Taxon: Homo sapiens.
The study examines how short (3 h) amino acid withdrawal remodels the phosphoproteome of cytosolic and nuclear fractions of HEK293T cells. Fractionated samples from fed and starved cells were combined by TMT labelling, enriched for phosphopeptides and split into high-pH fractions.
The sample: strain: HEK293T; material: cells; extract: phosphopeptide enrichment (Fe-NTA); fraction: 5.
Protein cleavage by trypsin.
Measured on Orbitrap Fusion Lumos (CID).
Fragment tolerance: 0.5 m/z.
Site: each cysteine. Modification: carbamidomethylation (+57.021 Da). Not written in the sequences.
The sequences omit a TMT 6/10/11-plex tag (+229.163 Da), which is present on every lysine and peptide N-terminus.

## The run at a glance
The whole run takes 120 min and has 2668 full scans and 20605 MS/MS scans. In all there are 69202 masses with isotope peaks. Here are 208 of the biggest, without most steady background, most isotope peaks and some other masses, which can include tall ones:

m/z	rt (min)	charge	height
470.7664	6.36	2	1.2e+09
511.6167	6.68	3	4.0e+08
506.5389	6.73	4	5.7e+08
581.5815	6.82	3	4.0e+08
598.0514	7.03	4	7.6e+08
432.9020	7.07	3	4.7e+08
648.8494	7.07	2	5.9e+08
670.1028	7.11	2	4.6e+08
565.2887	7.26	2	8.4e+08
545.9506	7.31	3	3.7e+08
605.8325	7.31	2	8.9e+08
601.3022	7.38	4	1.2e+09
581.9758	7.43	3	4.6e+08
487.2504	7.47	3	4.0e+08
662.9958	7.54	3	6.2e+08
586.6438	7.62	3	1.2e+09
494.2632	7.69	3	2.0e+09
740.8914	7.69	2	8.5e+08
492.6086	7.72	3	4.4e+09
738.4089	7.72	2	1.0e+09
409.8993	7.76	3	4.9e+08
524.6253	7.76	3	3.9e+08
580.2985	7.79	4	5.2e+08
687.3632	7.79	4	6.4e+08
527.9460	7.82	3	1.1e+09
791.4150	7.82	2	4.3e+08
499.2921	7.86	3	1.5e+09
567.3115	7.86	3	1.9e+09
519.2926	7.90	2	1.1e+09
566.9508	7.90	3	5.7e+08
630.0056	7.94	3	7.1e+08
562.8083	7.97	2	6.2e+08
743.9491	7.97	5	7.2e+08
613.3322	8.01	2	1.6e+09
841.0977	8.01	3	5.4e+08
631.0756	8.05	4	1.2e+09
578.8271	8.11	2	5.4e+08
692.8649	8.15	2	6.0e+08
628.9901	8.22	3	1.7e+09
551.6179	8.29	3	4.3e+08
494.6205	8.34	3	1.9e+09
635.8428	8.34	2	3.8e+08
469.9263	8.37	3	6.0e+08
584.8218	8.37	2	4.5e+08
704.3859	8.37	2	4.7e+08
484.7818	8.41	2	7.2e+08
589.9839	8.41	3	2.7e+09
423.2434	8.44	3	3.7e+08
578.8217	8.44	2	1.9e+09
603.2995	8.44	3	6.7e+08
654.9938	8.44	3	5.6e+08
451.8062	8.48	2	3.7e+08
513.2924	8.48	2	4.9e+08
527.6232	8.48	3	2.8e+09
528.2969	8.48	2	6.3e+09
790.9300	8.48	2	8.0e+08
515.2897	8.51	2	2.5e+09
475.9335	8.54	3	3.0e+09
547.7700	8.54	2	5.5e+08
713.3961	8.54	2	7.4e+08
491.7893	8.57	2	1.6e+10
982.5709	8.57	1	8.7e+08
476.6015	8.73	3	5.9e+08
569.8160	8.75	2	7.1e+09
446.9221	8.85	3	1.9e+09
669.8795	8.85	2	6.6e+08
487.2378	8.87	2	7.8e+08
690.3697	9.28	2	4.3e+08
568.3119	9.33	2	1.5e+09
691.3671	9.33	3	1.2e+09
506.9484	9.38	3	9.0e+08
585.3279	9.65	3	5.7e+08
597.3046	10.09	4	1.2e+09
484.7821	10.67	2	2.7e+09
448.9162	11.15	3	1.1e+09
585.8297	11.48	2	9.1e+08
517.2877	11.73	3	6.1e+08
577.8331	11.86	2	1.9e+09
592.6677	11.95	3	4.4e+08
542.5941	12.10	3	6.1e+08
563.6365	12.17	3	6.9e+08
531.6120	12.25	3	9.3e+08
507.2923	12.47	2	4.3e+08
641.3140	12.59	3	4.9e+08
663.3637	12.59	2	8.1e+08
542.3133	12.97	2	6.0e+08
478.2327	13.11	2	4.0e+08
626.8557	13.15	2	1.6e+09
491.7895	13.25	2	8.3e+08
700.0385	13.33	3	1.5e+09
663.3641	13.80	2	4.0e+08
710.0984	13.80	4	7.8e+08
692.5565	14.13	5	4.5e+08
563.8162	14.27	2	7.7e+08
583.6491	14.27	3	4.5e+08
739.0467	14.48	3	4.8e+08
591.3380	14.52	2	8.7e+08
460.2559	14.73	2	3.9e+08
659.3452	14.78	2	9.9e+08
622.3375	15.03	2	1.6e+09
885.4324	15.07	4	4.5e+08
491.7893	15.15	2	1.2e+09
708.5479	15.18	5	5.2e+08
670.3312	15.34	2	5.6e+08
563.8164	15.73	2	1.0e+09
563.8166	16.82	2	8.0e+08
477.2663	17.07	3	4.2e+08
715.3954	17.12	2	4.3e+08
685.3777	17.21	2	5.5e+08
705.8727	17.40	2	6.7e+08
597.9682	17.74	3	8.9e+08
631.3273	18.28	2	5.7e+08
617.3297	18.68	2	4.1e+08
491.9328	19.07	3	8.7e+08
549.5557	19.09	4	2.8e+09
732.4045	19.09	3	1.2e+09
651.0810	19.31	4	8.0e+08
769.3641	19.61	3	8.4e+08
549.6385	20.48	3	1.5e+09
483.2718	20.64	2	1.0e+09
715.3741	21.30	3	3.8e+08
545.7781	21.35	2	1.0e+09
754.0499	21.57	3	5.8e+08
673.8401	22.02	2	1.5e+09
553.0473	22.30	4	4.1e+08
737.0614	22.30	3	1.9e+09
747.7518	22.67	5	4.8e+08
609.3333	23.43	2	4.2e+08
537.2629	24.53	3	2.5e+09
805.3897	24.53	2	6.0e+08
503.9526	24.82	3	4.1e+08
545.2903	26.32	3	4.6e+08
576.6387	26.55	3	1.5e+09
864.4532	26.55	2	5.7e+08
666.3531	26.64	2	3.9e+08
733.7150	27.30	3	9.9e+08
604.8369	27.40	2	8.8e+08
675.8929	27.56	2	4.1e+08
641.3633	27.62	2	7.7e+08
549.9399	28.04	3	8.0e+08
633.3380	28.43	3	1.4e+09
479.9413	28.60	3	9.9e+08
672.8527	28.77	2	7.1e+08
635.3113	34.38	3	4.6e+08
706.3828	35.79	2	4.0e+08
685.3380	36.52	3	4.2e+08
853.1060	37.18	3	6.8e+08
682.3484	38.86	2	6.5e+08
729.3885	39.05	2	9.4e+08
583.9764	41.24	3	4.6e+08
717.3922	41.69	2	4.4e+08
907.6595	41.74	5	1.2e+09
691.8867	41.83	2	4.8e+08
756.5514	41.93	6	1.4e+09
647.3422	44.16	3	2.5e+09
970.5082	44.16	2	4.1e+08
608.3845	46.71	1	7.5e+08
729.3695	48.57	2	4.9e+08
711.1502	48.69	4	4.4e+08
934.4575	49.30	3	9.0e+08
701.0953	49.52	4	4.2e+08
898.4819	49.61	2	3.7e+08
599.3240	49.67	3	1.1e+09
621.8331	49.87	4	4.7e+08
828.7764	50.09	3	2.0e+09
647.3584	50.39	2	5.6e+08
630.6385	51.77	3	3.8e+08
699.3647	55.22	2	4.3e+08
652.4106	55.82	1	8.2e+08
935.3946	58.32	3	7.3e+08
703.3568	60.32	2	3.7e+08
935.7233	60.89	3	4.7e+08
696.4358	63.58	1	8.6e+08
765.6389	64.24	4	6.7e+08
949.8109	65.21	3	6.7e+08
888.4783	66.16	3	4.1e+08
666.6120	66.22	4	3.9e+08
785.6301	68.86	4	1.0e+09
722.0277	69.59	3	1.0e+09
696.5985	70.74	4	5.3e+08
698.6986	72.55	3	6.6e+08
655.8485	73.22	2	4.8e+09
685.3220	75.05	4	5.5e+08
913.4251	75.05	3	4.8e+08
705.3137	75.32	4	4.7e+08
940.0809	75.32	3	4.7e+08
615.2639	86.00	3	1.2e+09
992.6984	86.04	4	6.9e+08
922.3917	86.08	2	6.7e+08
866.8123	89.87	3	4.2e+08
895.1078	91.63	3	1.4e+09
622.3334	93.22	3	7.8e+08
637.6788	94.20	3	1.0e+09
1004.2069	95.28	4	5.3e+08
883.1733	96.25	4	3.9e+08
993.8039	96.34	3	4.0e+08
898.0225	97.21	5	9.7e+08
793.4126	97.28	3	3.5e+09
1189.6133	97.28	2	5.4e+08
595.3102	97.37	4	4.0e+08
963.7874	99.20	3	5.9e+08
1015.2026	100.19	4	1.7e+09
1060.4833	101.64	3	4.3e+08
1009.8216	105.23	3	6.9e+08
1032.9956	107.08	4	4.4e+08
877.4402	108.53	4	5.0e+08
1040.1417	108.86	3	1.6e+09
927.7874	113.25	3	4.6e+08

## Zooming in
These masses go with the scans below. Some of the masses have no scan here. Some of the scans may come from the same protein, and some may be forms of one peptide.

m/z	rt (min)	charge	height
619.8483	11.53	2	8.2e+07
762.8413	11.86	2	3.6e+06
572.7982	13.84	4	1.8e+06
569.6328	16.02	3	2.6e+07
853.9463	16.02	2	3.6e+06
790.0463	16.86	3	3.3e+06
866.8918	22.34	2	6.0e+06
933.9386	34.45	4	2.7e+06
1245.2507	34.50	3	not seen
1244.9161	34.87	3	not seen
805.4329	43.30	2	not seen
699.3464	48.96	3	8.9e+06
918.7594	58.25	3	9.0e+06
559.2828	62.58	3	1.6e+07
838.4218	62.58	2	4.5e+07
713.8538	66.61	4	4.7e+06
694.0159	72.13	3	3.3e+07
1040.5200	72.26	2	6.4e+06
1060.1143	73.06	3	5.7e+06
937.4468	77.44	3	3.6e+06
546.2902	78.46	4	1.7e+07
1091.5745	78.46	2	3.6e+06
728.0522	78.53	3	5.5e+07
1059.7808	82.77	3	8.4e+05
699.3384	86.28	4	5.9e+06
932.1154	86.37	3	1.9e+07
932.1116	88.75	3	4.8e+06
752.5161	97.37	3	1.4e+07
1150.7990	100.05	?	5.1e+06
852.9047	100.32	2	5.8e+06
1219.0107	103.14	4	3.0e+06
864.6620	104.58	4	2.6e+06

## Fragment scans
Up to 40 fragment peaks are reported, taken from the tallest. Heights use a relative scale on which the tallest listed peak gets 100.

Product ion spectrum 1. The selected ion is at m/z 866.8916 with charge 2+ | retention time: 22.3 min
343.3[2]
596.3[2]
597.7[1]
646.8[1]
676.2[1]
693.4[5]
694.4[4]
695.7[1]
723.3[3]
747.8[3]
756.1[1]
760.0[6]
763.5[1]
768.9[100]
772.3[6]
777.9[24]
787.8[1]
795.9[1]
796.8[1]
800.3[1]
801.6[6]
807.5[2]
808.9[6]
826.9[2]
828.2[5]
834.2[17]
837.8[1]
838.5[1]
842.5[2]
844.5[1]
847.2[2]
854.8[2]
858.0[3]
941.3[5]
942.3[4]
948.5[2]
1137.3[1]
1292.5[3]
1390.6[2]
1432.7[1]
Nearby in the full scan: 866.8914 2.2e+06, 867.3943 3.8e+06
Interpreted peaks: 1390.6 -> y11 | 343.3 -> b1 | 596.3 -> b3 | 693.4 -> b4 | 756.1 -> y6-H3PO4 | 1292.5 -> y11-H3PO4 | 948.5 -> b7-H3PO4 | 858.0 -> precursor-H2O²⁺
Proposed peptide: IPRPSVS[+79.9663]QGCS[+79.9663]R (confidence 65%) / IPRPS[+79.9663]VSQGCS[+79.9663]R (confidence 20%)
Localization is not certain.
Source protein: CLIP-associating protein 2 (CLASP2, O75122)

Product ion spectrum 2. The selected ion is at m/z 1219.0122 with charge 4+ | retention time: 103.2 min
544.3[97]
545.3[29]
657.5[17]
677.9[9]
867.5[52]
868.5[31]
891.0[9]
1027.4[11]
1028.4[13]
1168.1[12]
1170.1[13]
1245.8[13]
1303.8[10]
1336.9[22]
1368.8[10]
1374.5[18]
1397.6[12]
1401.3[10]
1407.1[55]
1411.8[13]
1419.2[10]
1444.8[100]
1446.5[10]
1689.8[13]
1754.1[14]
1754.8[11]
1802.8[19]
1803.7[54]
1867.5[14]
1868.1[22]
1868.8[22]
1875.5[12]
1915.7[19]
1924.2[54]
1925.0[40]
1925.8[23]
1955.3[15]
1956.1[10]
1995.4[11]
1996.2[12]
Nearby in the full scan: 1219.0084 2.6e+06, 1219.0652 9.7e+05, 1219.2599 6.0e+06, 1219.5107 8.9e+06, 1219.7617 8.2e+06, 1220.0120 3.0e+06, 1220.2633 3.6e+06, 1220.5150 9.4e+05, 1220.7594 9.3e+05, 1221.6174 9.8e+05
Interpreted peaks: 544.3 -> y3 | 657.5 -> y4 | 867.5 -> y6 | 1027.4 -> y7 | 1368.8 -> y10 | 1336.9 -> b19²⁺ | 1401.3 -> b20²⁺ | 1802.8 -> b27²⁺ | 1867.5 -> b28²⁺ | 1754.1 -> b27-H3PO4²⁺ | 545.3 -> y3 iso1 | 868.5 -> y6 iso1
Proposed peptide: HQIVTMS[+79.9663]NDVS[+79.9663]EEES[+79.9663]EEEEEDSDEEEVELCPILPAK (confidence 15%) / HQIVTMSNDVS[+79.9663]EEES[+79.9663]EEEEEDS[+79.9663]DEEEVELCPILPAK (confidence 15%) / HQIVTMS[+79.9663]NDVS[+79.9663]EEESEEEEEDS[+79.9663]DEEEVELCPILPAK (confidence 10%) / HQIVTMS[+79.9663]NDVSEEES[+79.9663]EEEEEDS[+79.9663]DEEEVELCPILPAK (confidence 10%)
Localization is not certain.
Source protein: Nucleoplasmin-3 (NPM3, O75607), if the peptide is right

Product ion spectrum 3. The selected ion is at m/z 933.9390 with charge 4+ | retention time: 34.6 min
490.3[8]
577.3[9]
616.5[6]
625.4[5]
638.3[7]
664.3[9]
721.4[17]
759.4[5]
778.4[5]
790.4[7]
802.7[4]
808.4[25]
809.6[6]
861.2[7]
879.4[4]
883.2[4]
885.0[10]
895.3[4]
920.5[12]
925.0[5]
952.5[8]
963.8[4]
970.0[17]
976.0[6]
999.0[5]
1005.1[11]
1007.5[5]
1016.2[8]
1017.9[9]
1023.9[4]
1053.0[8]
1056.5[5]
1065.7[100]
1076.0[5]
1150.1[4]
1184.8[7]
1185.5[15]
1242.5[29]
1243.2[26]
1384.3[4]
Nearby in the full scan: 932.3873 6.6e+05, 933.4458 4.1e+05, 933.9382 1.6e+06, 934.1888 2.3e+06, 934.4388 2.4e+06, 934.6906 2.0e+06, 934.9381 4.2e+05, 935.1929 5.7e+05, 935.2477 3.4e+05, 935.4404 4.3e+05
Interpreted peaks: 490.3 -> y2 | 577.3 -> y3 | 664.3 -> y4 | 721.4 -> y5 | 808.4 -> y6 | 879.4 -> y7 | 625.4 -> y11²⁺ | 1065.7 -> b21²⁺ | 1185.5 -> b24²⁺ | 1384.3 -> b28²⁺ | 790.4 -> y6-H2O | 759.4 -> b7-H3PO4 | 1056.5 -> b21-H2O²⁺ | 1242.5 -> b25²⁺ or b26-H3PO4²⁺ | 809.6 -> y6 iso1
Proposed peptide: AGSSASS[+79.9663]PPSASSSPHPSAAVPAADPADSASGSSNK (confidence 25%) / AGSSASSPPSASSS[+79.9663]PHPSAAVPAADPADSASGSSNK (confidence 20%) / AGSSASSPPSASSSPHPS[+79.9663]AAVPAADPADSASGSSNK (confidence 10%) / AGSSAS[+79.9663]SPPSASSSPHPSAAVPAADPADSASGSSNK (confidence 5%)
Localization is not certain.
Source protein: Terminal nucleotidyltransferase 4B (TENT4B, Q8NDF8), if the peptide is right

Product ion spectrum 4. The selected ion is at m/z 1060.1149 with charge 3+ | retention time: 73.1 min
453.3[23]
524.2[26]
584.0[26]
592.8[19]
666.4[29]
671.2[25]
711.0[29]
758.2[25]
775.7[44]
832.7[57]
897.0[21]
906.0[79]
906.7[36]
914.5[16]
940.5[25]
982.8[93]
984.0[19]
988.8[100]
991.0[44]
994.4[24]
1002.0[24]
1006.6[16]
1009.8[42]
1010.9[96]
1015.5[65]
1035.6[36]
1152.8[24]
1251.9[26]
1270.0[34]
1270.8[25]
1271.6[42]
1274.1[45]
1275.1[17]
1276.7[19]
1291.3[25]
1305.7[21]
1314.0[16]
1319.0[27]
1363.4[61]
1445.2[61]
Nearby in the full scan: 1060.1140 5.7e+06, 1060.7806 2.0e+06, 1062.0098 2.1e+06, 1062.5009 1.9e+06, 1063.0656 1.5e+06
Interpreted peaks: no assignments
Proposed peptide: no peptide assigned

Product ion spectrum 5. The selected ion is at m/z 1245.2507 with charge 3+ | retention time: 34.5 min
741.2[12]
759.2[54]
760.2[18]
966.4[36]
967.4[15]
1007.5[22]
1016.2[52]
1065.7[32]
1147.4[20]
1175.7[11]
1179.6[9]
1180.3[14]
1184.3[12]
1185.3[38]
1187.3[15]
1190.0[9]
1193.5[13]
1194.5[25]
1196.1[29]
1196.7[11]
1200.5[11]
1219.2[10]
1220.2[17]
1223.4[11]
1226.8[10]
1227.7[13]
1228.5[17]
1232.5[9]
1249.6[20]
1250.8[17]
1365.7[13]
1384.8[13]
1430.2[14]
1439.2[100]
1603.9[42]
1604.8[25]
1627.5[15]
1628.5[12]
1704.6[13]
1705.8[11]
Interpreted peaks: 1249.6 -> y11 | 1603.9 -> y15 | 1175.7 -> y23²⁺ | 1219.2 -> y24²⁺ | 1439.2 -> y29²⁺ | 1704.6 -> b16 | 1016.2 -> b20²⁺ | 1065.7 -> b21²⁺ | 1185.3 -> b24²⁺ | 1232.5 -> y11-NH3 | 759.2 -> b7-H3PO4 | 1193.5 -> b25-H3PO4²⁺ | 966.4 -> y8 or y19²⁺ | 760.2 -> b7-H3PO4 iso1 | 1250.8 -> y11 iso1 | 1604.8 -> y15 iso1
Proposed peptide: AGSSASS[+79.9663]PPSASSSPHPSAAVPAADPADSASGSSNK picked at isotope +1 (confidence 25%) / AGSSASSPPSAS[+79.9663]SSPHPSAAVPAADPADSASGSSNK picked at isotope +1 (confidence 10%) / AGSSASSPPS[+79.9663]ASSSPHPSAAVPAADPADSASGSSNK picked at isotope +1 (confidence 10%) / AGS[+79.9663]SASSPPSASSSPHPSAAVPAADPADSASGSSNK picked at isotope +1 (confidence 10%)
Localization is not certain.
Source protein: Terminal nucleotidyltransferase 4B (TENT4B, Q8NDF8), if the peptide is right

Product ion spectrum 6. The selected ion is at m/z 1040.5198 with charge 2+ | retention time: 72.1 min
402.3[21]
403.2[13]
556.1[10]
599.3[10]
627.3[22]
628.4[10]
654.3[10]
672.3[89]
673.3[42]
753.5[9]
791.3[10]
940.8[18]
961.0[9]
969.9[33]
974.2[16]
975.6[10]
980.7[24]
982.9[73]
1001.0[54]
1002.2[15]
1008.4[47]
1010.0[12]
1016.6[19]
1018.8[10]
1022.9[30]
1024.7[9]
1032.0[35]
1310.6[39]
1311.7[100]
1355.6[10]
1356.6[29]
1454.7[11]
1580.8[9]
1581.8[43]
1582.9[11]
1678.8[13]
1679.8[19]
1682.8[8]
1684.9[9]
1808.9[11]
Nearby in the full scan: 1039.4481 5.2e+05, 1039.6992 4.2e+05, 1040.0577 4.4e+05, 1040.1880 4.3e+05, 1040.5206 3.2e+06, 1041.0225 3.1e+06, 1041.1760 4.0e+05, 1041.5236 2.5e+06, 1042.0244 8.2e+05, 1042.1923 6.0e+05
Interpreted peaks: 403.2 -> y3 | 672.3 -> y6 | 1356.6 -> y12 | 1581.8 -> y15 | 1678.8 -> y16 | 402.3 -> b2 | 627.3 -> b5 | 654.3 -> y6-H2O | 1355.6 -> y13-H3PO4 | 1580.8 -> y16-H3PO4 | 1310.6 -> b12-H3PO4 | 599.3 -> a5 | 791.3 -> y15²⁺ or y16-H3PO4²⁺ | 628.4 -> b5 iso1 | 673.3 -> y6 iso1 | 1582.9 -> y15 iso1
Proposed peptide: ATPGAPALTSMT[+79.9663]PTAVER (confidence 75%) / ATPGAPALTS[+79.9663]MTPTAVER (confidence 10%)
Localization is not certain.
Source protein: Protein HIRA (HIRA, P54198)

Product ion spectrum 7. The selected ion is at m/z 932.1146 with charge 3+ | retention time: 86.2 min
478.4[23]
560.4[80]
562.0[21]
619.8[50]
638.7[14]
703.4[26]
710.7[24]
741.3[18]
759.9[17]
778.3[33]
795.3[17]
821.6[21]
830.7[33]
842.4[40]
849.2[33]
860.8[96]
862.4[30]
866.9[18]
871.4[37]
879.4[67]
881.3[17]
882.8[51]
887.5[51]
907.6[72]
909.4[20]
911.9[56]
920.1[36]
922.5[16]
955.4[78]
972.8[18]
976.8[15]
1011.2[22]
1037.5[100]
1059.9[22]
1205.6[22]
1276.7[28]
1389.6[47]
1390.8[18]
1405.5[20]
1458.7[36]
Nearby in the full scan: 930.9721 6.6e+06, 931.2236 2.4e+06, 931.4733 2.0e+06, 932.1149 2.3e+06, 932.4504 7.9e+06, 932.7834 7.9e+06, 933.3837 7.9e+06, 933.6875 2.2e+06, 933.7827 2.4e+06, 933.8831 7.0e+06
Interpreted peaks: 560.4 -> y3 | 741.3 -> y4 | 842.4 -> y5 | 955.4 -> y6 | 478.4 -> y6²⁺ | 619.8 -> y9²⁺ | 1405.5 -> y10 | 703.4 -> y10²⁺ | 759.9 -> y11²⁺ | 795.3 -> y12²⁺ | 879.4 -> y14²⁺ | 1059.9 -> y18²⁺ | 1037.5 -> b8 | 1205.6 -> b10 | 1276.7 -> b11 | 638.7 -> b11²⁺ | 1389.6 -> b12 | 976.8 -> b17²⁺ | 881.3 -> y15-H3PO4²⁺ | 1458.7 -> b13-H3PO4 | 830.7 -> y14-H3PO4²⁺ or y13²⁺ | 1390.8 -> b12 iso1
Proposed peptide: DSMNATSTPAALS[+79.9663]PSVLTT[+79.9663]PSK (confidence 90%)
Source protein: Protein HIRA (HIRA, P54198)

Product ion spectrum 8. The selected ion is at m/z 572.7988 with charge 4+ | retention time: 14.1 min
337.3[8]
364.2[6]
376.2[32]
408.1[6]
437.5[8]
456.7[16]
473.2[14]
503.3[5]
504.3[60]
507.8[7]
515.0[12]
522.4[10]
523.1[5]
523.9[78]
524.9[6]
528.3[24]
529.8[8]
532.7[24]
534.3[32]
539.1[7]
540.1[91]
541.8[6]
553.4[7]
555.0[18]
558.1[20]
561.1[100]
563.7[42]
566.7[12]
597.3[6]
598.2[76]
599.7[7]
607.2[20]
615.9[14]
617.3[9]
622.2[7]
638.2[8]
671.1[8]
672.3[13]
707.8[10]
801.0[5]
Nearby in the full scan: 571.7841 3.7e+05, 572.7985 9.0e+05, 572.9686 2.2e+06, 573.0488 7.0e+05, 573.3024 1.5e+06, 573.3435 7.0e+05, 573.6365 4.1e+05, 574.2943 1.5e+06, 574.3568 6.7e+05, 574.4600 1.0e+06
Interpreted peaks: 376.2 -> y1 | 515.0 -> y4²⁺ | 615.9 -> y6²⁺ | 672.3 -> y7²⁺ | 707.8 -> y8²⁺ | 801.0 -> y10²⁺ | 534.3 -> y10³⁺ | 473.2 -> b7²⁺ | 529.8 -> b8²⁺
Proposed peptide: SDQQGEALDSS[+79.9663]QKK (confidence 55%) / SDQQGEALDS[+79.9663]SQKK (confidence 40%)
Localization is not certain.
Source protein: Leucine-rich repeat flightless-interacting protein 1 (LRRFIP1, Q32MZ4)

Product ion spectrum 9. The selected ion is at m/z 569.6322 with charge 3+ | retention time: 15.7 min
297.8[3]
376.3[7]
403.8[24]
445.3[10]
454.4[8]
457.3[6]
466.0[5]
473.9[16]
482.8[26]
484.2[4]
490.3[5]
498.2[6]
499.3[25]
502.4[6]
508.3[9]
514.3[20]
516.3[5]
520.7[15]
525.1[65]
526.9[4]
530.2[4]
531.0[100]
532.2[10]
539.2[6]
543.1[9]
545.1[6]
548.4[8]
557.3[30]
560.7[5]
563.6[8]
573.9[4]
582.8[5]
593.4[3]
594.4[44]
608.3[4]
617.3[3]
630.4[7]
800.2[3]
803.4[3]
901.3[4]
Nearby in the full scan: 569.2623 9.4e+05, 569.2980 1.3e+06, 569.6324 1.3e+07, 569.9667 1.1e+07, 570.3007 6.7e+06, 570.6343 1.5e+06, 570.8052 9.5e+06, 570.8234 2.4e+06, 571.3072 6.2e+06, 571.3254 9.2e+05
Interpreted peaks: 376.3 -> y1 | 543.1 -> y2 | 630.4 -> y3 | 557.3 -> y8²⁺ | 457.3 -> b2 | 594.4 -> b3 | 297.8 -> b3²⁺ | 403.8 -> b5²⁺ | 454.4 -> b6²⁺ | 482.8 -> b7²⁺ | 539.2 -> b8²⁺ | 582.8 -> b9²⁺ | 508.3 -> y8-H3PO4²⁺ | 473.9 -> b7-H2O²⁺ | 445.3 -> y2-H3PO4 or b6-H2O²⁺
Proposed peptide: QVHPDTGISS[+79.9663]K (confidence 90%) / QVHPDTGIS[+79.9663]SK (confidence 10%)
Localization is not certain.
Source protein: Histone H2B type 1-D (H2BC5, P58876) (or a close relative)

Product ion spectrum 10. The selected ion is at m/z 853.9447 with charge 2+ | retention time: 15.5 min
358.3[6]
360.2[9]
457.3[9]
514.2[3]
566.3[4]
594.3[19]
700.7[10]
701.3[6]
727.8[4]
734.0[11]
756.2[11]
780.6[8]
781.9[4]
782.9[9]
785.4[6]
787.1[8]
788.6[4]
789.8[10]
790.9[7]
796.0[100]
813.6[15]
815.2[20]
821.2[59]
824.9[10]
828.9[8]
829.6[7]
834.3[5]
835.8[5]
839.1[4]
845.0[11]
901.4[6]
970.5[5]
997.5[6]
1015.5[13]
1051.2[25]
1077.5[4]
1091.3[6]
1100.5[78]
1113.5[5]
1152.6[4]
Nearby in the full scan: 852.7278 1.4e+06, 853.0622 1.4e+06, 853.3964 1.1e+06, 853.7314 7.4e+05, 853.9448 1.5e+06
Interpreted peaks: 901.4 -> y6 | 1113.5 -> y8 | 457.3 -> b2 | 594.3 -> b3 | 1077.5 -> b8 | 1015.5 -> y8-H3PO4 | 1152.6 -> y9-H3PO4 | 788.6 -> b5-H2O | 566.3 -> a3 | 845.0 -> precursor-H2O²⁺
Proposed peptide: QVHPDTGISS[+79.9663]K (confidence 40%) / QVHPDTGIS[+79.9663]SK (confidence 40%) / QVHPDT[+79.9663]GISSK (confidence 5%)
Localization is not certain.
Source protein: Histone H2B type 1-D (H2BC5, P58876) (or a close relative)

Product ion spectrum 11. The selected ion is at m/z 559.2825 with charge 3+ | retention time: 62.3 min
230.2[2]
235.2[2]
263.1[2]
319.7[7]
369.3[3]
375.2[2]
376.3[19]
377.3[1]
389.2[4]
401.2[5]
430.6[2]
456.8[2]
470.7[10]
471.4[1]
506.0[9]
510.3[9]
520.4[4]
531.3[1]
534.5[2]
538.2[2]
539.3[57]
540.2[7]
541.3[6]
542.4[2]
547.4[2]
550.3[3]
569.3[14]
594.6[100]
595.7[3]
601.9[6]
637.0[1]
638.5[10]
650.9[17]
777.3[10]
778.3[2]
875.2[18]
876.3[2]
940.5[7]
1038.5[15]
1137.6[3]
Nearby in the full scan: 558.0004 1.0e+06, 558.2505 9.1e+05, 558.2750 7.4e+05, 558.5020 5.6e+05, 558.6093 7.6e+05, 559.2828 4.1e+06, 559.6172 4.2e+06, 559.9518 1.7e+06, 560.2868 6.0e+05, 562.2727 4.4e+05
Interpreted peaks: 376.3 -> y1 | 539.3 -> y2 | 638.5 -> y3 | 319.7 -> y3²⁺ | 401.2 -> y4²⁺ | 875.2 -> b5 | 1038.5 -> b6 | 1137.6 -> b7 | 569.3 -> b7²⁺ | 777.3 -> b5-H3PO4 | 940.5 -> b6-H3PO4 | 470.7 -> b6-H3PO4²⁺ | 601.9 -> b8-H3PO4²⁺ | 377.3 -> y1 iso1 | 540.2 -> y2 iso1 | 778.3 -> b5-H3PO4 iso1 | 876.3 -> b5 iso1
Proposed peptide: ESYS[+79.9663]VYVYK (confidence 70%) / ES[+79.9663]YSVYVYK (confidence 30%)
Localization is not certain.
Source protein: Histone H2B type 1-D (H2BC5, P58876) (or a close relative)

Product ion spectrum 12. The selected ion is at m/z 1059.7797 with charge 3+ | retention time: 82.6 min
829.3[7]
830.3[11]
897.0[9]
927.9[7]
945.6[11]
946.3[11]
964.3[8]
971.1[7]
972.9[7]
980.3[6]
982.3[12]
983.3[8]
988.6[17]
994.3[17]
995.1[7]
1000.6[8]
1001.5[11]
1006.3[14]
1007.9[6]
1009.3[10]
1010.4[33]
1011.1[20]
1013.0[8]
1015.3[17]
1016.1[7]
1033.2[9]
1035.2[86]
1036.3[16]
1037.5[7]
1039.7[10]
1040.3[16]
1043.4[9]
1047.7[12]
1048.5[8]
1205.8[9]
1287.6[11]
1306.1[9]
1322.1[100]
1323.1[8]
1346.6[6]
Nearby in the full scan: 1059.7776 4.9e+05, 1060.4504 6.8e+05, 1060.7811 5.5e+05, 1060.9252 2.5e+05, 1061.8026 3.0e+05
Interpreted peaks: no assignments
Proposed peptide: not identified

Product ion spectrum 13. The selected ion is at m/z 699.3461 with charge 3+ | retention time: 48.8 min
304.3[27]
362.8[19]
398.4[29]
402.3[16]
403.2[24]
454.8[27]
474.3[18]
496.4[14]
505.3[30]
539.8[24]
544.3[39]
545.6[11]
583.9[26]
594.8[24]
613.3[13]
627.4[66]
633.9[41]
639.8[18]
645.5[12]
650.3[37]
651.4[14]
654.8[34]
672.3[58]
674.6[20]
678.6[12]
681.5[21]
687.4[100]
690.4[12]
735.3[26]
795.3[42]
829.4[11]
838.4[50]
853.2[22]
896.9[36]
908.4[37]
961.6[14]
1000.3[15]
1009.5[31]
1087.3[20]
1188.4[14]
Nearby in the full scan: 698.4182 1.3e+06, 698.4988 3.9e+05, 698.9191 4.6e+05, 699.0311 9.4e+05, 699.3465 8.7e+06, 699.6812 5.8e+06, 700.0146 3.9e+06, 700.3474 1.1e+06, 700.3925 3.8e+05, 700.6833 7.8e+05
Interpreted peaks: 403.2 -> y3 | 474.3 -> y4 | 672.3 -> y6 | 853.2 -> y7 | 1000.3 -> y8 | 1087.3 -> y9 | 544.3 -> y9²⁺ | 1188.4 -> y10 | 594.8 -> y10²⁺ | 735.3 -> y13²⁺ | 402.3 -> b2 | 627.4 -> b5 | 362.8 -> b6²⁺ | 795.3 -> b7 | 398.4 -> b7²⁺ | 908.4 -> b8 | 454.8 -> b8²⁺ | 1009.5 -> b9 | 505.3 -> b9²⁺ | 896.9 -> b16²⁺ | 961.6 -> b17²⁺ | 545.6 -> y10-H3PO4²⁺ | 496.4 -> b9-H2O²⁺ | 539.8 -> b10-H2O²⁺ | 613.3 -> b11-H2O²⁺ | 838.4 -> b15-H2O²⁺
Proposed peptide: ATPGAPALTSM[+15.9949]T[+79.9663]PTAVER (confidence 70%) / ATPGAPALTS[+79.9663]M[+15.9949]TPTAVER (confidence 30%)
Localization is not certain.
Source protein: Protein HIRA (HIRA, P54198)

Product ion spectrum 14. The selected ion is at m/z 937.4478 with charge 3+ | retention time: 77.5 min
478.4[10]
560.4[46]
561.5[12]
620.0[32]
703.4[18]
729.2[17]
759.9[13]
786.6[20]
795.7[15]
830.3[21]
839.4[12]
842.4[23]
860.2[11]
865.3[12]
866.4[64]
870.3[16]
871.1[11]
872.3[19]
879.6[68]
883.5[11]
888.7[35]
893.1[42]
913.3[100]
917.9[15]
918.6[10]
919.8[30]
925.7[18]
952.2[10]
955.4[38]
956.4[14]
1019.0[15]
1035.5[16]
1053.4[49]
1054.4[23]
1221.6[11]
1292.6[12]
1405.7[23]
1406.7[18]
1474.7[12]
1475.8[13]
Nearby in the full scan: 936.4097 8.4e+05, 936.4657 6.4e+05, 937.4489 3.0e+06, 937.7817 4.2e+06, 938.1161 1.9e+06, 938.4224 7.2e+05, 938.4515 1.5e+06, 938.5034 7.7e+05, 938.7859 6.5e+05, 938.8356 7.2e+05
Relative to scan 7, this peptide measures about 16.00 Da heavier. The peaks in common include that scan's y3, y5, y6, y6²⁺, y9²⁺, y11²⁺ and y12²⁺. Moved by the same mass: that scan's b8 to 1053.4, b11 to 1292.6.
Interpreted peaks: 560.4 -> y3 | 842.4 -> y5 | 955.4 -> y6 | 478.4 -> y6²⁺ | 620.0 -> y9²⁺ | 759.9 -> y11²⁺ | 795.7 -> y12²⁺ | 865.3 -> b6 | 952.2 -> b7 | 1053.4 -> b8 | 1292.6 -> b11 | 1474.7 -> b13-H3PO4 | 703.4 -> b12²⁺ or y10²⁺ | 879.6 -> y14²⁺ or b16-H3PO4²⁺ | 1035.5 -> b18²⁺ or b8-H2O | 1221.6 -> b10 or y9-NH3 | 1405.7 -> y10 or b12 | 561.5 -> y3 iso1 | 956.4 -> y6 iso1 | 1475.8 -> b13-H3PO4 iso1
Proposed peptide: DSM[+15.9949]NATSTPAALS[+79.9663]PSVLTT[+79.9663]PSK (confidence 75%) / DSM[+15.9949]NATSTPAALS[+79.9663]PSVLT[+79.9663]TPSK (confidence 20%)
Localization is not certain.
Source protein: Protein HIRA (HIRA, P54198)

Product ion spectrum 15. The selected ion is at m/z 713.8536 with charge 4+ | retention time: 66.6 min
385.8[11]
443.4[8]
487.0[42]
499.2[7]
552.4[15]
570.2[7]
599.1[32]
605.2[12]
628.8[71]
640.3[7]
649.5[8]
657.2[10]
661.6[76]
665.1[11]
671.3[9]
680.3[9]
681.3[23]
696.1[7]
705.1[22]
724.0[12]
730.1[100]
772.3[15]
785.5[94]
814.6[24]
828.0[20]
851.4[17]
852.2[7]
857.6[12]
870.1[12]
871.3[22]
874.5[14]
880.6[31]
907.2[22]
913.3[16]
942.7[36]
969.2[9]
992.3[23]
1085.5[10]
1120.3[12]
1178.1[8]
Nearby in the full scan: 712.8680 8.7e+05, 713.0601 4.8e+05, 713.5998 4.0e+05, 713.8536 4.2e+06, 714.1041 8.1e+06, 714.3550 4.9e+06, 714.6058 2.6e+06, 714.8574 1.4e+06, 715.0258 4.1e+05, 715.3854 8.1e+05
Interpreted peaks: 499.2 -> y4 | 870.1 -> y8 | 969.2 -> y9 | 443.4 -> b7²⁺ | 487.0 -> b8²⁺ | 730.1 -> b10²⁺ | 828.0 -> b12²⁺ | 907.2 -> b14²⁺ | 942.7 -> b15²⁺ | 992.3 -> b16²⁺ | 1085.5 -> b18²⁺ | 1178.1 -> b20²⁺ | 657.2 -> y7-H3PO4 | 772.3 -> y8-H3PO4 | 640.3 -> y13-H2O²⁺ | 671.3 -> b5-H2O | 871.3 -> y9-H3PO4 or b13²⁺
Proposed peptide: VGDSTPVSEKPVSAAVDANASES[+79.9663]P (confidence 70%) / VGDSTPVSEKPVSAAVDANAS[+79.9663]ESP (confidence 15%)
Localization is not certain.
Source protein: Golgi reassembly-stacking protein 2 (GORASP2, Q9H8Y8)

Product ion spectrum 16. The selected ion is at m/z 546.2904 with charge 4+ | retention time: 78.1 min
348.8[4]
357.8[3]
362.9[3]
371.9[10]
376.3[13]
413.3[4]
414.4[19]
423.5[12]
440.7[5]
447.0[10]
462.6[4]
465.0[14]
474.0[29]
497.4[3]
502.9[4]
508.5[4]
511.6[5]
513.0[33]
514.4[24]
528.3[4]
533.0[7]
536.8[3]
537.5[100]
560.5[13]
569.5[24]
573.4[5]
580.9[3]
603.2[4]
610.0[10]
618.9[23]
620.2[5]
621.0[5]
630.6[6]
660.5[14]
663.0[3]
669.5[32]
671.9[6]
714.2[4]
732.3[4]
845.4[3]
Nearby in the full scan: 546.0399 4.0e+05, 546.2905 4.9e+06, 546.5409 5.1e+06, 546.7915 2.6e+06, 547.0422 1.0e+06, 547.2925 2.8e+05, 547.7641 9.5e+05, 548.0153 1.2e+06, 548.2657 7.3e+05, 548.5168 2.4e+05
Interpreted peaks: 376.3 -> y1 | 371.9 -> y5²⁺ | 569.5 -> y8²⁺ | 618.9 -> y9²⁺ | 669.5 -> y10²⁺ | 732.3 -> b6 | 845.4 -> b7 | 423.5 -> b7²⁺ | 474.0 -> b8²⁺ | 580.9 -> b10²⁺ | 413.3 -> y6-H3PO4²⁺ | 560.5 -> y8-H2O²⁺ | 610.0 -> y9-H2O²⁺ | 660.5 -> y10-H2O²⁺ | 465.0 -> b8-H2O²⁺ | 514.4 -> b9-H2O²⁺ | 671.9 -> b12-H3PO4²⁺
Proposed peptide: ADAASSLTVDVT[+79.9663]PPTAK (confidence 95%)
Source protein: Golgi reassembly-stacking protein 2 (GORASP2, Q9H8Y8)

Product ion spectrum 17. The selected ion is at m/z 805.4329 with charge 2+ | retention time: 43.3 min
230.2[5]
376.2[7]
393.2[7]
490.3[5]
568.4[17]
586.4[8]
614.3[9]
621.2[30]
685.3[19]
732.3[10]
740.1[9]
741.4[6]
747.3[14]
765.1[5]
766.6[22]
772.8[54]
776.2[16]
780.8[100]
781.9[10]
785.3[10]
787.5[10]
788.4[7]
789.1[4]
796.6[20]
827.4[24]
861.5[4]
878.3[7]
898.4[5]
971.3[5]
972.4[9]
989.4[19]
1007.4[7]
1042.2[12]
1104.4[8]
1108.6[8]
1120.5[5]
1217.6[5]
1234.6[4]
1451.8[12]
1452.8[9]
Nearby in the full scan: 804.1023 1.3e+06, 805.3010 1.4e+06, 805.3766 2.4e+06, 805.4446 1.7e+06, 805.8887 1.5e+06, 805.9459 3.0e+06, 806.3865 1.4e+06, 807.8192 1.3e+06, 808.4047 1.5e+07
Interpreted peaks: 614.3 -> b4 | 685.3 -> b5 | 1234.6 -> b10 | 827.4 -> y6-H3PO4 | 898.4 -> y7-H3PO4 | 1108.6 -> y9-H3PO4 | 1007.4 -> b9-H3PO4 | 1217.6 -> b10-NH3 | 586.4 -> a4 | 796.6 -> precursor-H2O²⁺
Proposed peptide: SSPLAPVS[+79.9663]GEK (confidence 90%)
Source protein: Lipase maturation factor 2 (LMF2, Q9BU23)

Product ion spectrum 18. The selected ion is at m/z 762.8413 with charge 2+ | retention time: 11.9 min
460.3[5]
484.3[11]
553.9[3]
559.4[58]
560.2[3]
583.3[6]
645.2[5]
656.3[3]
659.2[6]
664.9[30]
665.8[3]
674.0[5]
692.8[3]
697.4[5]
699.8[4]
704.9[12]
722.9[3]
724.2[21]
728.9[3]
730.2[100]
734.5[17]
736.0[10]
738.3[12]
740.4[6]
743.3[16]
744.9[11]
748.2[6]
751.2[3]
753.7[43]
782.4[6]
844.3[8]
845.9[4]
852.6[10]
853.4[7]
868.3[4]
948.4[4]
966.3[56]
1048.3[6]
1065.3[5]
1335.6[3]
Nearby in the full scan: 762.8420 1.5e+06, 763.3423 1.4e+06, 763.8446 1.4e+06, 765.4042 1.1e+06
Interpreted peaks: 645.2 -> y7 | 966.3 -> y10 | 1065.3 -> y11 | 460.3 -> b2 | 559.4 -> b3 | 656.3 -> b4 | 1335.6 -> b11 | 868.3 -> y10-H3PO4 | 948.4 -> y10-H2O | 782.4 -> b6-H3PO4 | 753.7 -> precursor-H2O²⁺ | 560.2 -> b3 iso1
Proposed peptide: TEVPGS[+79.9663]PAGTEGN (confidence 99%)
Source protein: Leucine-rich repeat flightless-interacting protein 1 (LRRFIP1, Q32MZ4)

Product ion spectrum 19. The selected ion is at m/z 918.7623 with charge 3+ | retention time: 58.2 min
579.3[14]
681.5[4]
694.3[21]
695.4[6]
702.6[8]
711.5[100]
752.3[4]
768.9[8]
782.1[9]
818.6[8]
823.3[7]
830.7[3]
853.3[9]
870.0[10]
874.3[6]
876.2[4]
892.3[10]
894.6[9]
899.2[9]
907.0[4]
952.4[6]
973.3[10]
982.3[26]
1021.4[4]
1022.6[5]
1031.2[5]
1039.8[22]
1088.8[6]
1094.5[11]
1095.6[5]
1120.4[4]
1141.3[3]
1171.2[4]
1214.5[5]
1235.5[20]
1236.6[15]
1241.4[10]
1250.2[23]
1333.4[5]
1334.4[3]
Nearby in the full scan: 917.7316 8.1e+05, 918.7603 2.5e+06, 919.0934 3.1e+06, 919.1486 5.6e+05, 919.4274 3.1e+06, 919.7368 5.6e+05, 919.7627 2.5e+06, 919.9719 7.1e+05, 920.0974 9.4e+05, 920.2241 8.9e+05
Interpreted peaks: 681.5 -> y4 | 752.3 -> y5 | 1094.5 -> y9 | 711.5 -> y12²⁺ | 768.9 -> y13²⁺ | 818.6 -> y14²⁺ | 1031.2 -> y17²⁺ | 579.3 -> b3 | 694.3 -> b4 | 823.3 -> b5 | 952.4 -> b6 | 1333.4 -> b9 | 982.3 -> y17-H3PO4²⁺ | 1021.4 -> b7-H3PO4 | 1120.4 -> b8-H3PO4 | 1235.5 -> b9-H3PO4 | 782.1 -> b12-H3PO4²⁺ | 874.3 -> b14-H3PO4²⁺ | 695.4 -> b4 iso1 | 1095.6 -> y9 iso1 | 1236.6 -> b9-H3PO4 iso1 | 1334.4 -> b9 iso1
Proposed peptide: SFDDEES[+79.9663]VDGNRPSSAASAFK (confidence 99%)
Source protein: CLIP-associating protein 2 (CLASP2, O75122)

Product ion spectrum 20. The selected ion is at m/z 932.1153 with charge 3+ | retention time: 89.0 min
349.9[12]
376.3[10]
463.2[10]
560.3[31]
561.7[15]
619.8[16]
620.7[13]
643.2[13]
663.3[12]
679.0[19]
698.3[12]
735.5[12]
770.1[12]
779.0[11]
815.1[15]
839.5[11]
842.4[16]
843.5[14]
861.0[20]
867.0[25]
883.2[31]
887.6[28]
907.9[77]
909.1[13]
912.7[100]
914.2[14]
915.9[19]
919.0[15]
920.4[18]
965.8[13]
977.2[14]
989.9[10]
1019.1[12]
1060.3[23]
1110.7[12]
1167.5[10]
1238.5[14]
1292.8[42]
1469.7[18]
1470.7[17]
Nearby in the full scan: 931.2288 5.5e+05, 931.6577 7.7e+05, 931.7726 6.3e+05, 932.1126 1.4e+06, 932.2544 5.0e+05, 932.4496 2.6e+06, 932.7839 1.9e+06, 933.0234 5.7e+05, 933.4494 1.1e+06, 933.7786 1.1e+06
Interpreted peaks: 376.3 -> y1 | 463.2 -> y2 | 560.3 -> y3 | 842.4 -> y5 | 1238.5 -> y9 | 619.8 -> y9²⁺ | 663.3 -> y10²⁺ | 839.5 -> y14²⁺ | 679.0 -> b11²⁺ | 1469.7 -> b12 | 735.5 -> b12²⁺ | 779.0 -> b13²⁺ | 920.4 -> b16²⁺ | 977.2 -> b17²⁺ | 770.1 -> b13-H2O²⁺ | 643.2 -> y4-H3PO4 or b10²⁺ | 1470.7 -> b12 iso1
Proposed peptide: DSMNATST[+79.9663]PAALSPSVLTT[+79.9663]PSK (confidence 35%) / DSMNATS[+79.9663]TPAALSPSVLTT[+79.9663]PSK (confidence 20%) / DSMNAT[+79.9663]STPAALSPSVLTT[+79.9663]PSK (confidence 15%) / DSMNATST[+79.9663]PAALSPSVLT[+79.9663]TPSK (confidence 5%)
Localization is not certain.
Source protein: Protein HIRA (HIRA, P54198), if the peptide is right

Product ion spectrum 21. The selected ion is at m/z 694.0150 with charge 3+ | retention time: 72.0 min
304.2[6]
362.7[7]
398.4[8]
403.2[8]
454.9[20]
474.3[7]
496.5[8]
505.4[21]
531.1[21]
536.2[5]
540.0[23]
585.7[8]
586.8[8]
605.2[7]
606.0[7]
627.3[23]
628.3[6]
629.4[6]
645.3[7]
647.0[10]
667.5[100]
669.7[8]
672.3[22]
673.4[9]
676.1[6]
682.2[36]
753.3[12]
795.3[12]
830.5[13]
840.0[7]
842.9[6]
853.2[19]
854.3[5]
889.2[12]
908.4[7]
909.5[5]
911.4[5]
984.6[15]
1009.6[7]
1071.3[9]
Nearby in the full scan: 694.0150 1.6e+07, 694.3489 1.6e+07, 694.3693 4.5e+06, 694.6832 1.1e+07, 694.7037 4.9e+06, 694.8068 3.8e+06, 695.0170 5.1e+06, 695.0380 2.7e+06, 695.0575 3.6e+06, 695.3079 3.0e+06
Interpreted peaks: 304.2 -> y2 | 403.2 -> y3 | 474.3 -> y4 | 672.3 -> y6 | 853.2 -> y7 | 1071.3 -> y9 | 536.2 -> y9²⁺ | 586.8 -> y10²⁺ | 627.3 -> b5 | 795.3 -> b7 | 398.4 -> b7²⁺ | 908.4 -> b8 | 454.9 -> b8²⁺ | 1009.6 -> b9 | 505.4 -> b9²⁺ | 753.3 -> b13²⁺ | 889.2 -> b16²⁺ | 496.5 -> b9-H2O²⁺ | 540.0 -> b10-H2O²⁺ | 605.2 -> b11-H2O²⁺ | 830.5 -> b15-H2O²⁺ | 628.3 -> b5 iso1 | 673.4 -> y6 iso1 | 854.3 -> y7 iso1
Proposed peptide: ATPGAPALTSMT[+79.9663]PTAVER (confidence 80%) / ATPGAPALTS[+79.9663]MTPTAVER (confidence 15%)
Localization is not certain.
Source protein: Protein HIRA (HIRA, P54198)

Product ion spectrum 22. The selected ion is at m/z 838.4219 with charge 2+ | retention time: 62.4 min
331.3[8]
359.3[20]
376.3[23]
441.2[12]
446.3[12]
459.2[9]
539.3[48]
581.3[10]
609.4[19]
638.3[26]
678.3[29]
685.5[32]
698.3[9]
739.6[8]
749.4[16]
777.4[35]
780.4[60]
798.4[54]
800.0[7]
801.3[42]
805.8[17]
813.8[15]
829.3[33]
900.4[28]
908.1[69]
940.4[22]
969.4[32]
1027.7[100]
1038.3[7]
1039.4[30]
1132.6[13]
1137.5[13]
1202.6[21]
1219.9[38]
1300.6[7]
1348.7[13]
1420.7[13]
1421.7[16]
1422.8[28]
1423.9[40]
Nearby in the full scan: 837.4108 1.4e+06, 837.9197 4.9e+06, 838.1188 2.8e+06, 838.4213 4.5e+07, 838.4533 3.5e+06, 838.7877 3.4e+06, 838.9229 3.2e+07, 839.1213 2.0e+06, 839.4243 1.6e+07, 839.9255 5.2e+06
Interpreted peaks: 376.3 -> y1 | 539.3 -> y2 | 638.3 -> y3 | 801.3 -> y4 | 900.4 -> y5 | 359.3 -> b1 | 446.3 -> b2 | 609.4 -> b3 | 1038.3 -> b6 | 1137.5 -> b7 | 969.4 -> y6-H3PO4 | 1132.6 -> y7-H3PO4 | 678.3 -> b4-H3PO4 | 777.4 -> b5-H3PO4 | 940.4 -> b6-H3PO4 | 1039.4 -> b7-H3PO4 | 1202.6 -> b8-H3PO4 | 331.3 -> a1 | 581.3 -> a3 | 829.3 -> precursor-H2O²⁺
Proposed peptide: ESYS[+79.9663]VYVYK (confidence 99%)
Source protein: Histone H2B type 1-D (H2BC5, P58876) (or a close relative)

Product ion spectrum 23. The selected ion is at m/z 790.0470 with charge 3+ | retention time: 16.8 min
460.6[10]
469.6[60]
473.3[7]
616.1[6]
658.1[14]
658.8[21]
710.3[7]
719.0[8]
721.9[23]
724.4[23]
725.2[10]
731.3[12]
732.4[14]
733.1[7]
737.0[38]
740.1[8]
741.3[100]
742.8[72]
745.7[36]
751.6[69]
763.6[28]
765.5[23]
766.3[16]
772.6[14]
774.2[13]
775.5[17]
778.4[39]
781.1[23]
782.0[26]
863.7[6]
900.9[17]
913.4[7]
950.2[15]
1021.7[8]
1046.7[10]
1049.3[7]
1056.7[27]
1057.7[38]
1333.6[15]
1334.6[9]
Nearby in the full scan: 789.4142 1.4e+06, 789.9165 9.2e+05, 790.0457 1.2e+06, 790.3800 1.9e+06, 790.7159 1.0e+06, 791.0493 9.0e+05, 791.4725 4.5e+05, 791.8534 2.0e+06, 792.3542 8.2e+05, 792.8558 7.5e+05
Interpreted peaks: 469.6 -> y8²⁺ | 774.2 -> b6 | 950.2 -> b16²⁺ | 710.3 -> y6-NH3 | 913.4 -> y18-H3PO4²⁺ | 1333.6 -> b12-H3PO4 | 772.6 -> b14-H3PO4²⁺ | 900.9 -> b16-H3PO4²⁺ | 1334.6 -> b12-H3PO4 iso1
Proposed peptide: NTGNGTQSSMGS[+79.9663]PLTRPTPR (confidence 60%) / NTGNGTQS[+79.9663]SMGSPLTRPTPR (confidence 15%) / NTGNGTQSS[+79.9663]MGSPLTRPTPR (confidence 10%)
Localization is not certain.
Source protein: CLIP-associating protein 2 (CLASP2, O75122), if the peptide is right

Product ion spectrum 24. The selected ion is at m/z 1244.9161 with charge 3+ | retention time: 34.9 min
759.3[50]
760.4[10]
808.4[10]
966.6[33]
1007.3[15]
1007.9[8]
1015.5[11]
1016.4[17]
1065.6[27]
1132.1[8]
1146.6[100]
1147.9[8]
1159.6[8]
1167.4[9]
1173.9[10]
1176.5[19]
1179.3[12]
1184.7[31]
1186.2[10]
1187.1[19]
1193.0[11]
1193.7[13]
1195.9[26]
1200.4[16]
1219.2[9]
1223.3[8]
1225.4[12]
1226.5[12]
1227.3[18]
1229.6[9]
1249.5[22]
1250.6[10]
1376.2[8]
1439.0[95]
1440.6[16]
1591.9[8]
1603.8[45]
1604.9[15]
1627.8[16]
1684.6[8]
Interpreted peaks: 808.4 -> y6 | 1249.5 -> y11 | 1603.8 -> y15 | 1132.1 -> y22²⁺ | 1219.2 -> y24²⁺ | 1439.0 -> y29²⁺ | 1184.7 -> b24²⁺ | 759.3 -> b7-H3PO4 | 1193.7 -> b25-H3PO4²⁺ | 966.6 -> y8 or y19²⁺ | 1015.5 -> y20²⁺ or y30³⁺ | 1016.4 -> b20²⁺ or b21-H3PO4²⁺ | 760.4 -> b7-H3PO4 iso1 | 1250.6 -> y11 iso1 | 1604.9 -> y15 iso1
Proposed peptide: AGSSASS[+79.9663]PPSASSSPHPSAAVPAADPADSASGSSNK (confidence 20%) / AGSSASSPPSASSS[+79.9663]PHPSAAVPAADPADSASGSSNK (confidence 20%) / AGSSASSPPSAS[+79.9663]SSPHPSAAVPAADPADSASGSSNK (confidence 10%) / AGSSASSPPS[+79.9663]ASSSPHPSAAVPAADPADSASGSSNK (confidence 10%)
Localization is not certain.
Source protein: Terminal nucleotidyltransferase 4B (TENT4B, Q8NDF8), if the peptide is right

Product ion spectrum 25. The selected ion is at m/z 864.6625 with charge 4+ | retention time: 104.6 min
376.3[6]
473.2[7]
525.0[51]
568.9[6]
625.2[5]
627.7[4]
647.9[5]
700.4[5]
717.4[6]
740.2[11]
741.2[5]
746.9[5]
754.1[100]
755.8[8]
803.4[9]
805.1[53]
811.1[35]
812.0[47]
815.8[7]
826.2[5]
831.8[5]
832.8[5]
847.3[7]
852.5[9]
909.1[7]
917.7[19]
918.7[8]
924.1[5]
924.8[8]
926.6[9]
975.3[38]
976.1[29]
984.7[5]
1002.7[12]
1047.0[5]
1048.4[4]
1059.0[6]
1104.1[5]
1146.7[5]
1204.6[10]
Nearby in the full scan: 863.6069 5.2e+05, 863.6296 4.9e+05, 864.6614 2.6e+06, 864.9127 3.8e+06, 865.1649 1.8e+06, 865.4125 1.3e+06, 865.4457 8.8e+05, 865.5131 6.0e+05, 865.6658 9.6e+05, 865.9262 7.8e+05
Interpreted peaks: 376.3 -> y1 | 473.2 -> y2 | 717.4 -> y4 | 525.0 -> y7²⁺ | 647.9 -> y9²⁺ | 754.1 -> y11²⁺ | 924.8 -> y14²⁺ | 1104.1 -> y17²⁺ | 568.9 -> b8²⁺ | 625.2 -> b9²⁺ | 740.2 -> b11²⁺ | 805.1 -> b12²⁺ | 917.7 -> b14²⁺ | 1204.6 -> b19²⁺ | 700.4 -> y4-NH3 | 755.8 -> b12-H3PO4²⁺ | 852.5 -> b13-H2O²⁺ | 909.1 -> b14-H2O²⁺ | 926.6 -> b15-H3PO4²⁺ | 975.3 -> b15²⁺ or b16-H3PO4²⁺
Proposed peptide: VGHMSS[+79.9663]VELDDELLDPDMDPPHPFPK (confidence 60%) / VGHMS[+79.9663]SVELDDELLDPDMDPPHPFPK (confidence 40%)
Localization is not certain.
Source protein: H(+)/Cl(-) exchange transporter 7 (CLCN7, P51798)

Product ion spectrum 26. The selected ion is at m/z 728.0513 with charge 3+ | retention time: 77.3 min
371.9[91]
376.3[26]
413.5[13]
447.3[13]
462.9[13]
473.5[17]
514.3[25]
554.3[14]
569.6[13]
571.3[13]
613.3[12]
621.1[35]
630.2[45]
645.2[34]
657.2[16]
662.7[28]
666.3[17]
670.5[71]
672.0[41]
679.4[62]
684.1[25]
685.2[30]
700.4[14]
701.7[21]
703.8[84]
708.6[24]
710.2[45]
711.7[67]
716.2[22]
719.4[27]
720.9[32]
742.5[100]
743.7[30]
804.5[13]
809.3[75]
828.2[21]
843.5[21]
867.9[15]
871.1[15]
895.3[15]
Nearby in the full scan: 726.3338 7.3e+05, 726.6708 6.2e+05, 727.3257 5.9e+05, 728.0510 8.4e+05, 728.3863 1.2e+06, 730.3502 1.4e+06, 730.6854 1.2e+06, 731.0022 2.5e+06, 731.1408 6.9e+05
Interpreted peaks: 376.3 -> y1 | 447.3 -> y2 | 645.2 -> y4 | 742.5 -> y5 | 371.9 -> y5²⁺ | 843.5 -> y6 | 621.1 -> b10²⁺ | 670.5 -> b11²⁺ | 720.9 -> b12²⁺ | 554.3 -> b9-H2O²⁺ | 672.0 -> b12-H3PO4²⁺ | 743.7 -> y5 iso1
Proposed peptide: ADAAS[+79.9663]SLTVDVTPPTAK (confidence 40%) / ADAASS[+79.9663]LTVDVTPPTAK (confidence 30%) / ADAASSLT[+79.9663]VDVTPPTAK (confidence 15%)
Localization is not certain.
Source protein: Golgi reassembly-stacking protein 2 (GORASP2, Q9H8Y8)

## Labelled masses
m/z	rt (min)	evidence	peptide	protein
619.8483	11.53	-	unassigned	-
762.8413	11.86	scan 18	TEVPGS[+79.9663]PAGTEGN	LRRFIP1
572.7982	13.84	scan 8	SDQQGEALDSS[+79.9663]QKK (site uncertain)	LRRFIP1
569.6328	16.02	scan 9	QVHPDTGISS[+79.9663]K (site uncertain)	H2BC5 (or a close relative)
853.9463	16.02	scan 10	QVHPDTGISS[+79.9663]K (site uncertain)	H2BC5 (or a close relative)
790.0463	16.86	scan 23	NTGNGTQSSMGS[+79.9663]PLTRPTPR (uncertain)	CLASP2, if the peptide is right
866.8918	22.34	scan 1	IPRPSVS[+79.9663]QGCS[+79.9663]R (site uncertain)	CLASP2
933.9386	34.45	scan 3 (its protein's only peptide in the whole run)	AGSSASS[+79.9663]PPSASSSPHPSAAVPAADPADSASGSSNK (only a guess)	TENT4B, if the peptide is right (rests on one peptide)
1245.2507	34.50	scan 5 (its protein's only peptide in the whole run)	AGSSASS[+79.9663]PPSASSSPHPSAAVPAADPADSASGSSNK picked at isotope +1 (only a guess)	TENT4B, if the peptide is right (rests on one peptide)
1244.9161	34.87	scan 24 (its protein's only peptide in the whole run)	AGSSASS[+79.9663]PPSASSSPHPSAAVPAADPADSASGSSNK (only a guess)	TENT4B, if the peptide is right (rests on one peptide)
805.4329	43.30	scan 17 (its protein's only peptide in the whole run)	SSPLAPVS[+79.9663]GEK	LMF2 (rests on one peptide)
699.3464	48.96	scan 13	ATPGAPALTSM[+15.9949]T[+79.9663]PTAVER (site uncertain)	HIRA
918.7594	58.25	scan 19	SFDDEES[+79.9663]VDGNRPSSAASAFK	CLASP2
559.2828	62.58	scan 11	ESYS[+79.9663]VYVYK (site uncertain)	H2BC5 (or a close relative)
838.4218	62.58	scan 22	ESYS[+79.9663]VYVYK	H2BC5 (or a close relative)
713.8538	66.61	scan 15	VGDSTPVSEKPVSAAVDANASES[+79.9663]P (site uncertain)	GORASP2
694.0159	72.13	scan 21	ATPGAPALTSMT[+79.9663]PTAVER (site uncertain)	HIRA
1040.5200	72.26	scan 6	ATPGAPALTSMT[+79.9663]PTAVER (site uncertain)	HIRA
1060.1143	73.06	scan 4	unassigned	-
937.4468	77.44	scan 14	DSM[+15.9949]NATSTPAALS[+79.9663]PSVLTT[+79.9663]PSK (site uncertain)	HIRA
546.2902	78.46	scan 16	ADAASSLTVDVT[+79.9663]PPTAK	GORASP2
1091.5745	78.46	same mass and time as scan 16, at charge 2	ADAASSLTVDVT[+79.9663]PPTAK	GORASP2
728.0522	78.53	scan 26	ADAAS[+79.9663]SLTVDVTPPTAK (site uncertain)	GORASP2
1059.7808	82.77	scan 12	unassigned	-
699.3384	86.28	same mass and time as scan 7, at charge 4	DSMNATSTPAALS[+79.9663]PSVLTT[+79.9663]PSK	HIRA
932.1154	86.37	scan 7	DSMNATSTPAALS[+79.9663]PSVLTT[+79.9663]PSK	HIRA
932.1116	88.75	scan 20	DSMNATST[+79.9663]PAALSPSVLTT[+79.9663]PSK (only a guess)	HIRA, if the peptide is right
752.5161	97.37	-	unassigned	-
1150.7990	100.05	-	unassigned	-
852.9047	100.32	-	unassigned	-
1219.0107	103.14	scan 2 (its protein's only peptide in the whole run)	HQIVTMS[+79.9663]NDVS[+79.9663]EEES[+79.9663]EEEEEDSDEEEVELCPILPAK (only a guess)	NPM3, if the peptide is right (rests on one peptide)
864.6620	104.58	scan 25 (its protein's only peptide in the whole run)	VGHMSS[+79.9663]VELDDELLDPDMDPPHPFPK (site uncertain)	CLCN7 (rests on one peptide)

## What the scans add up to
- Scans 1 and 19: 2 peptides of CLIP-associating protein 2 (CLASP2, O75122). These scans cover residues 8-28 and 519-530 of its 1294 residues. Scan 23 may belong here too.
- Scans 6, 7, 13, 14 and 21: 2 peptides of Protein HIRA (HIRA, P54198). These scans cover residues 537-558 and 575-592 of its 1017 residues. Scan 20 may belong here too.
- Scans 8 and 18: 2 peptides of Leucine-rich repeat flightless-interacting protein 1 (LRRFIP1, Q32MZ4). These scans cover residues 516-528 and 555-568 of its 808 residues.
- Scans 9, 10, 11 and 22: 2 peptides of Histone H2B type 1-D (H2BC5, P58876). These scans cover residues 36-44 and 48-58 of its 126 residues. Each could also come from a close relative.
- Scans 15, 16 and 26: 2 peptides of Golgi reassembly-stacking protein 2 (GORASP2, Q9H8Y8). These scans cover residues 404-420 and 429-452 of its 452 residues.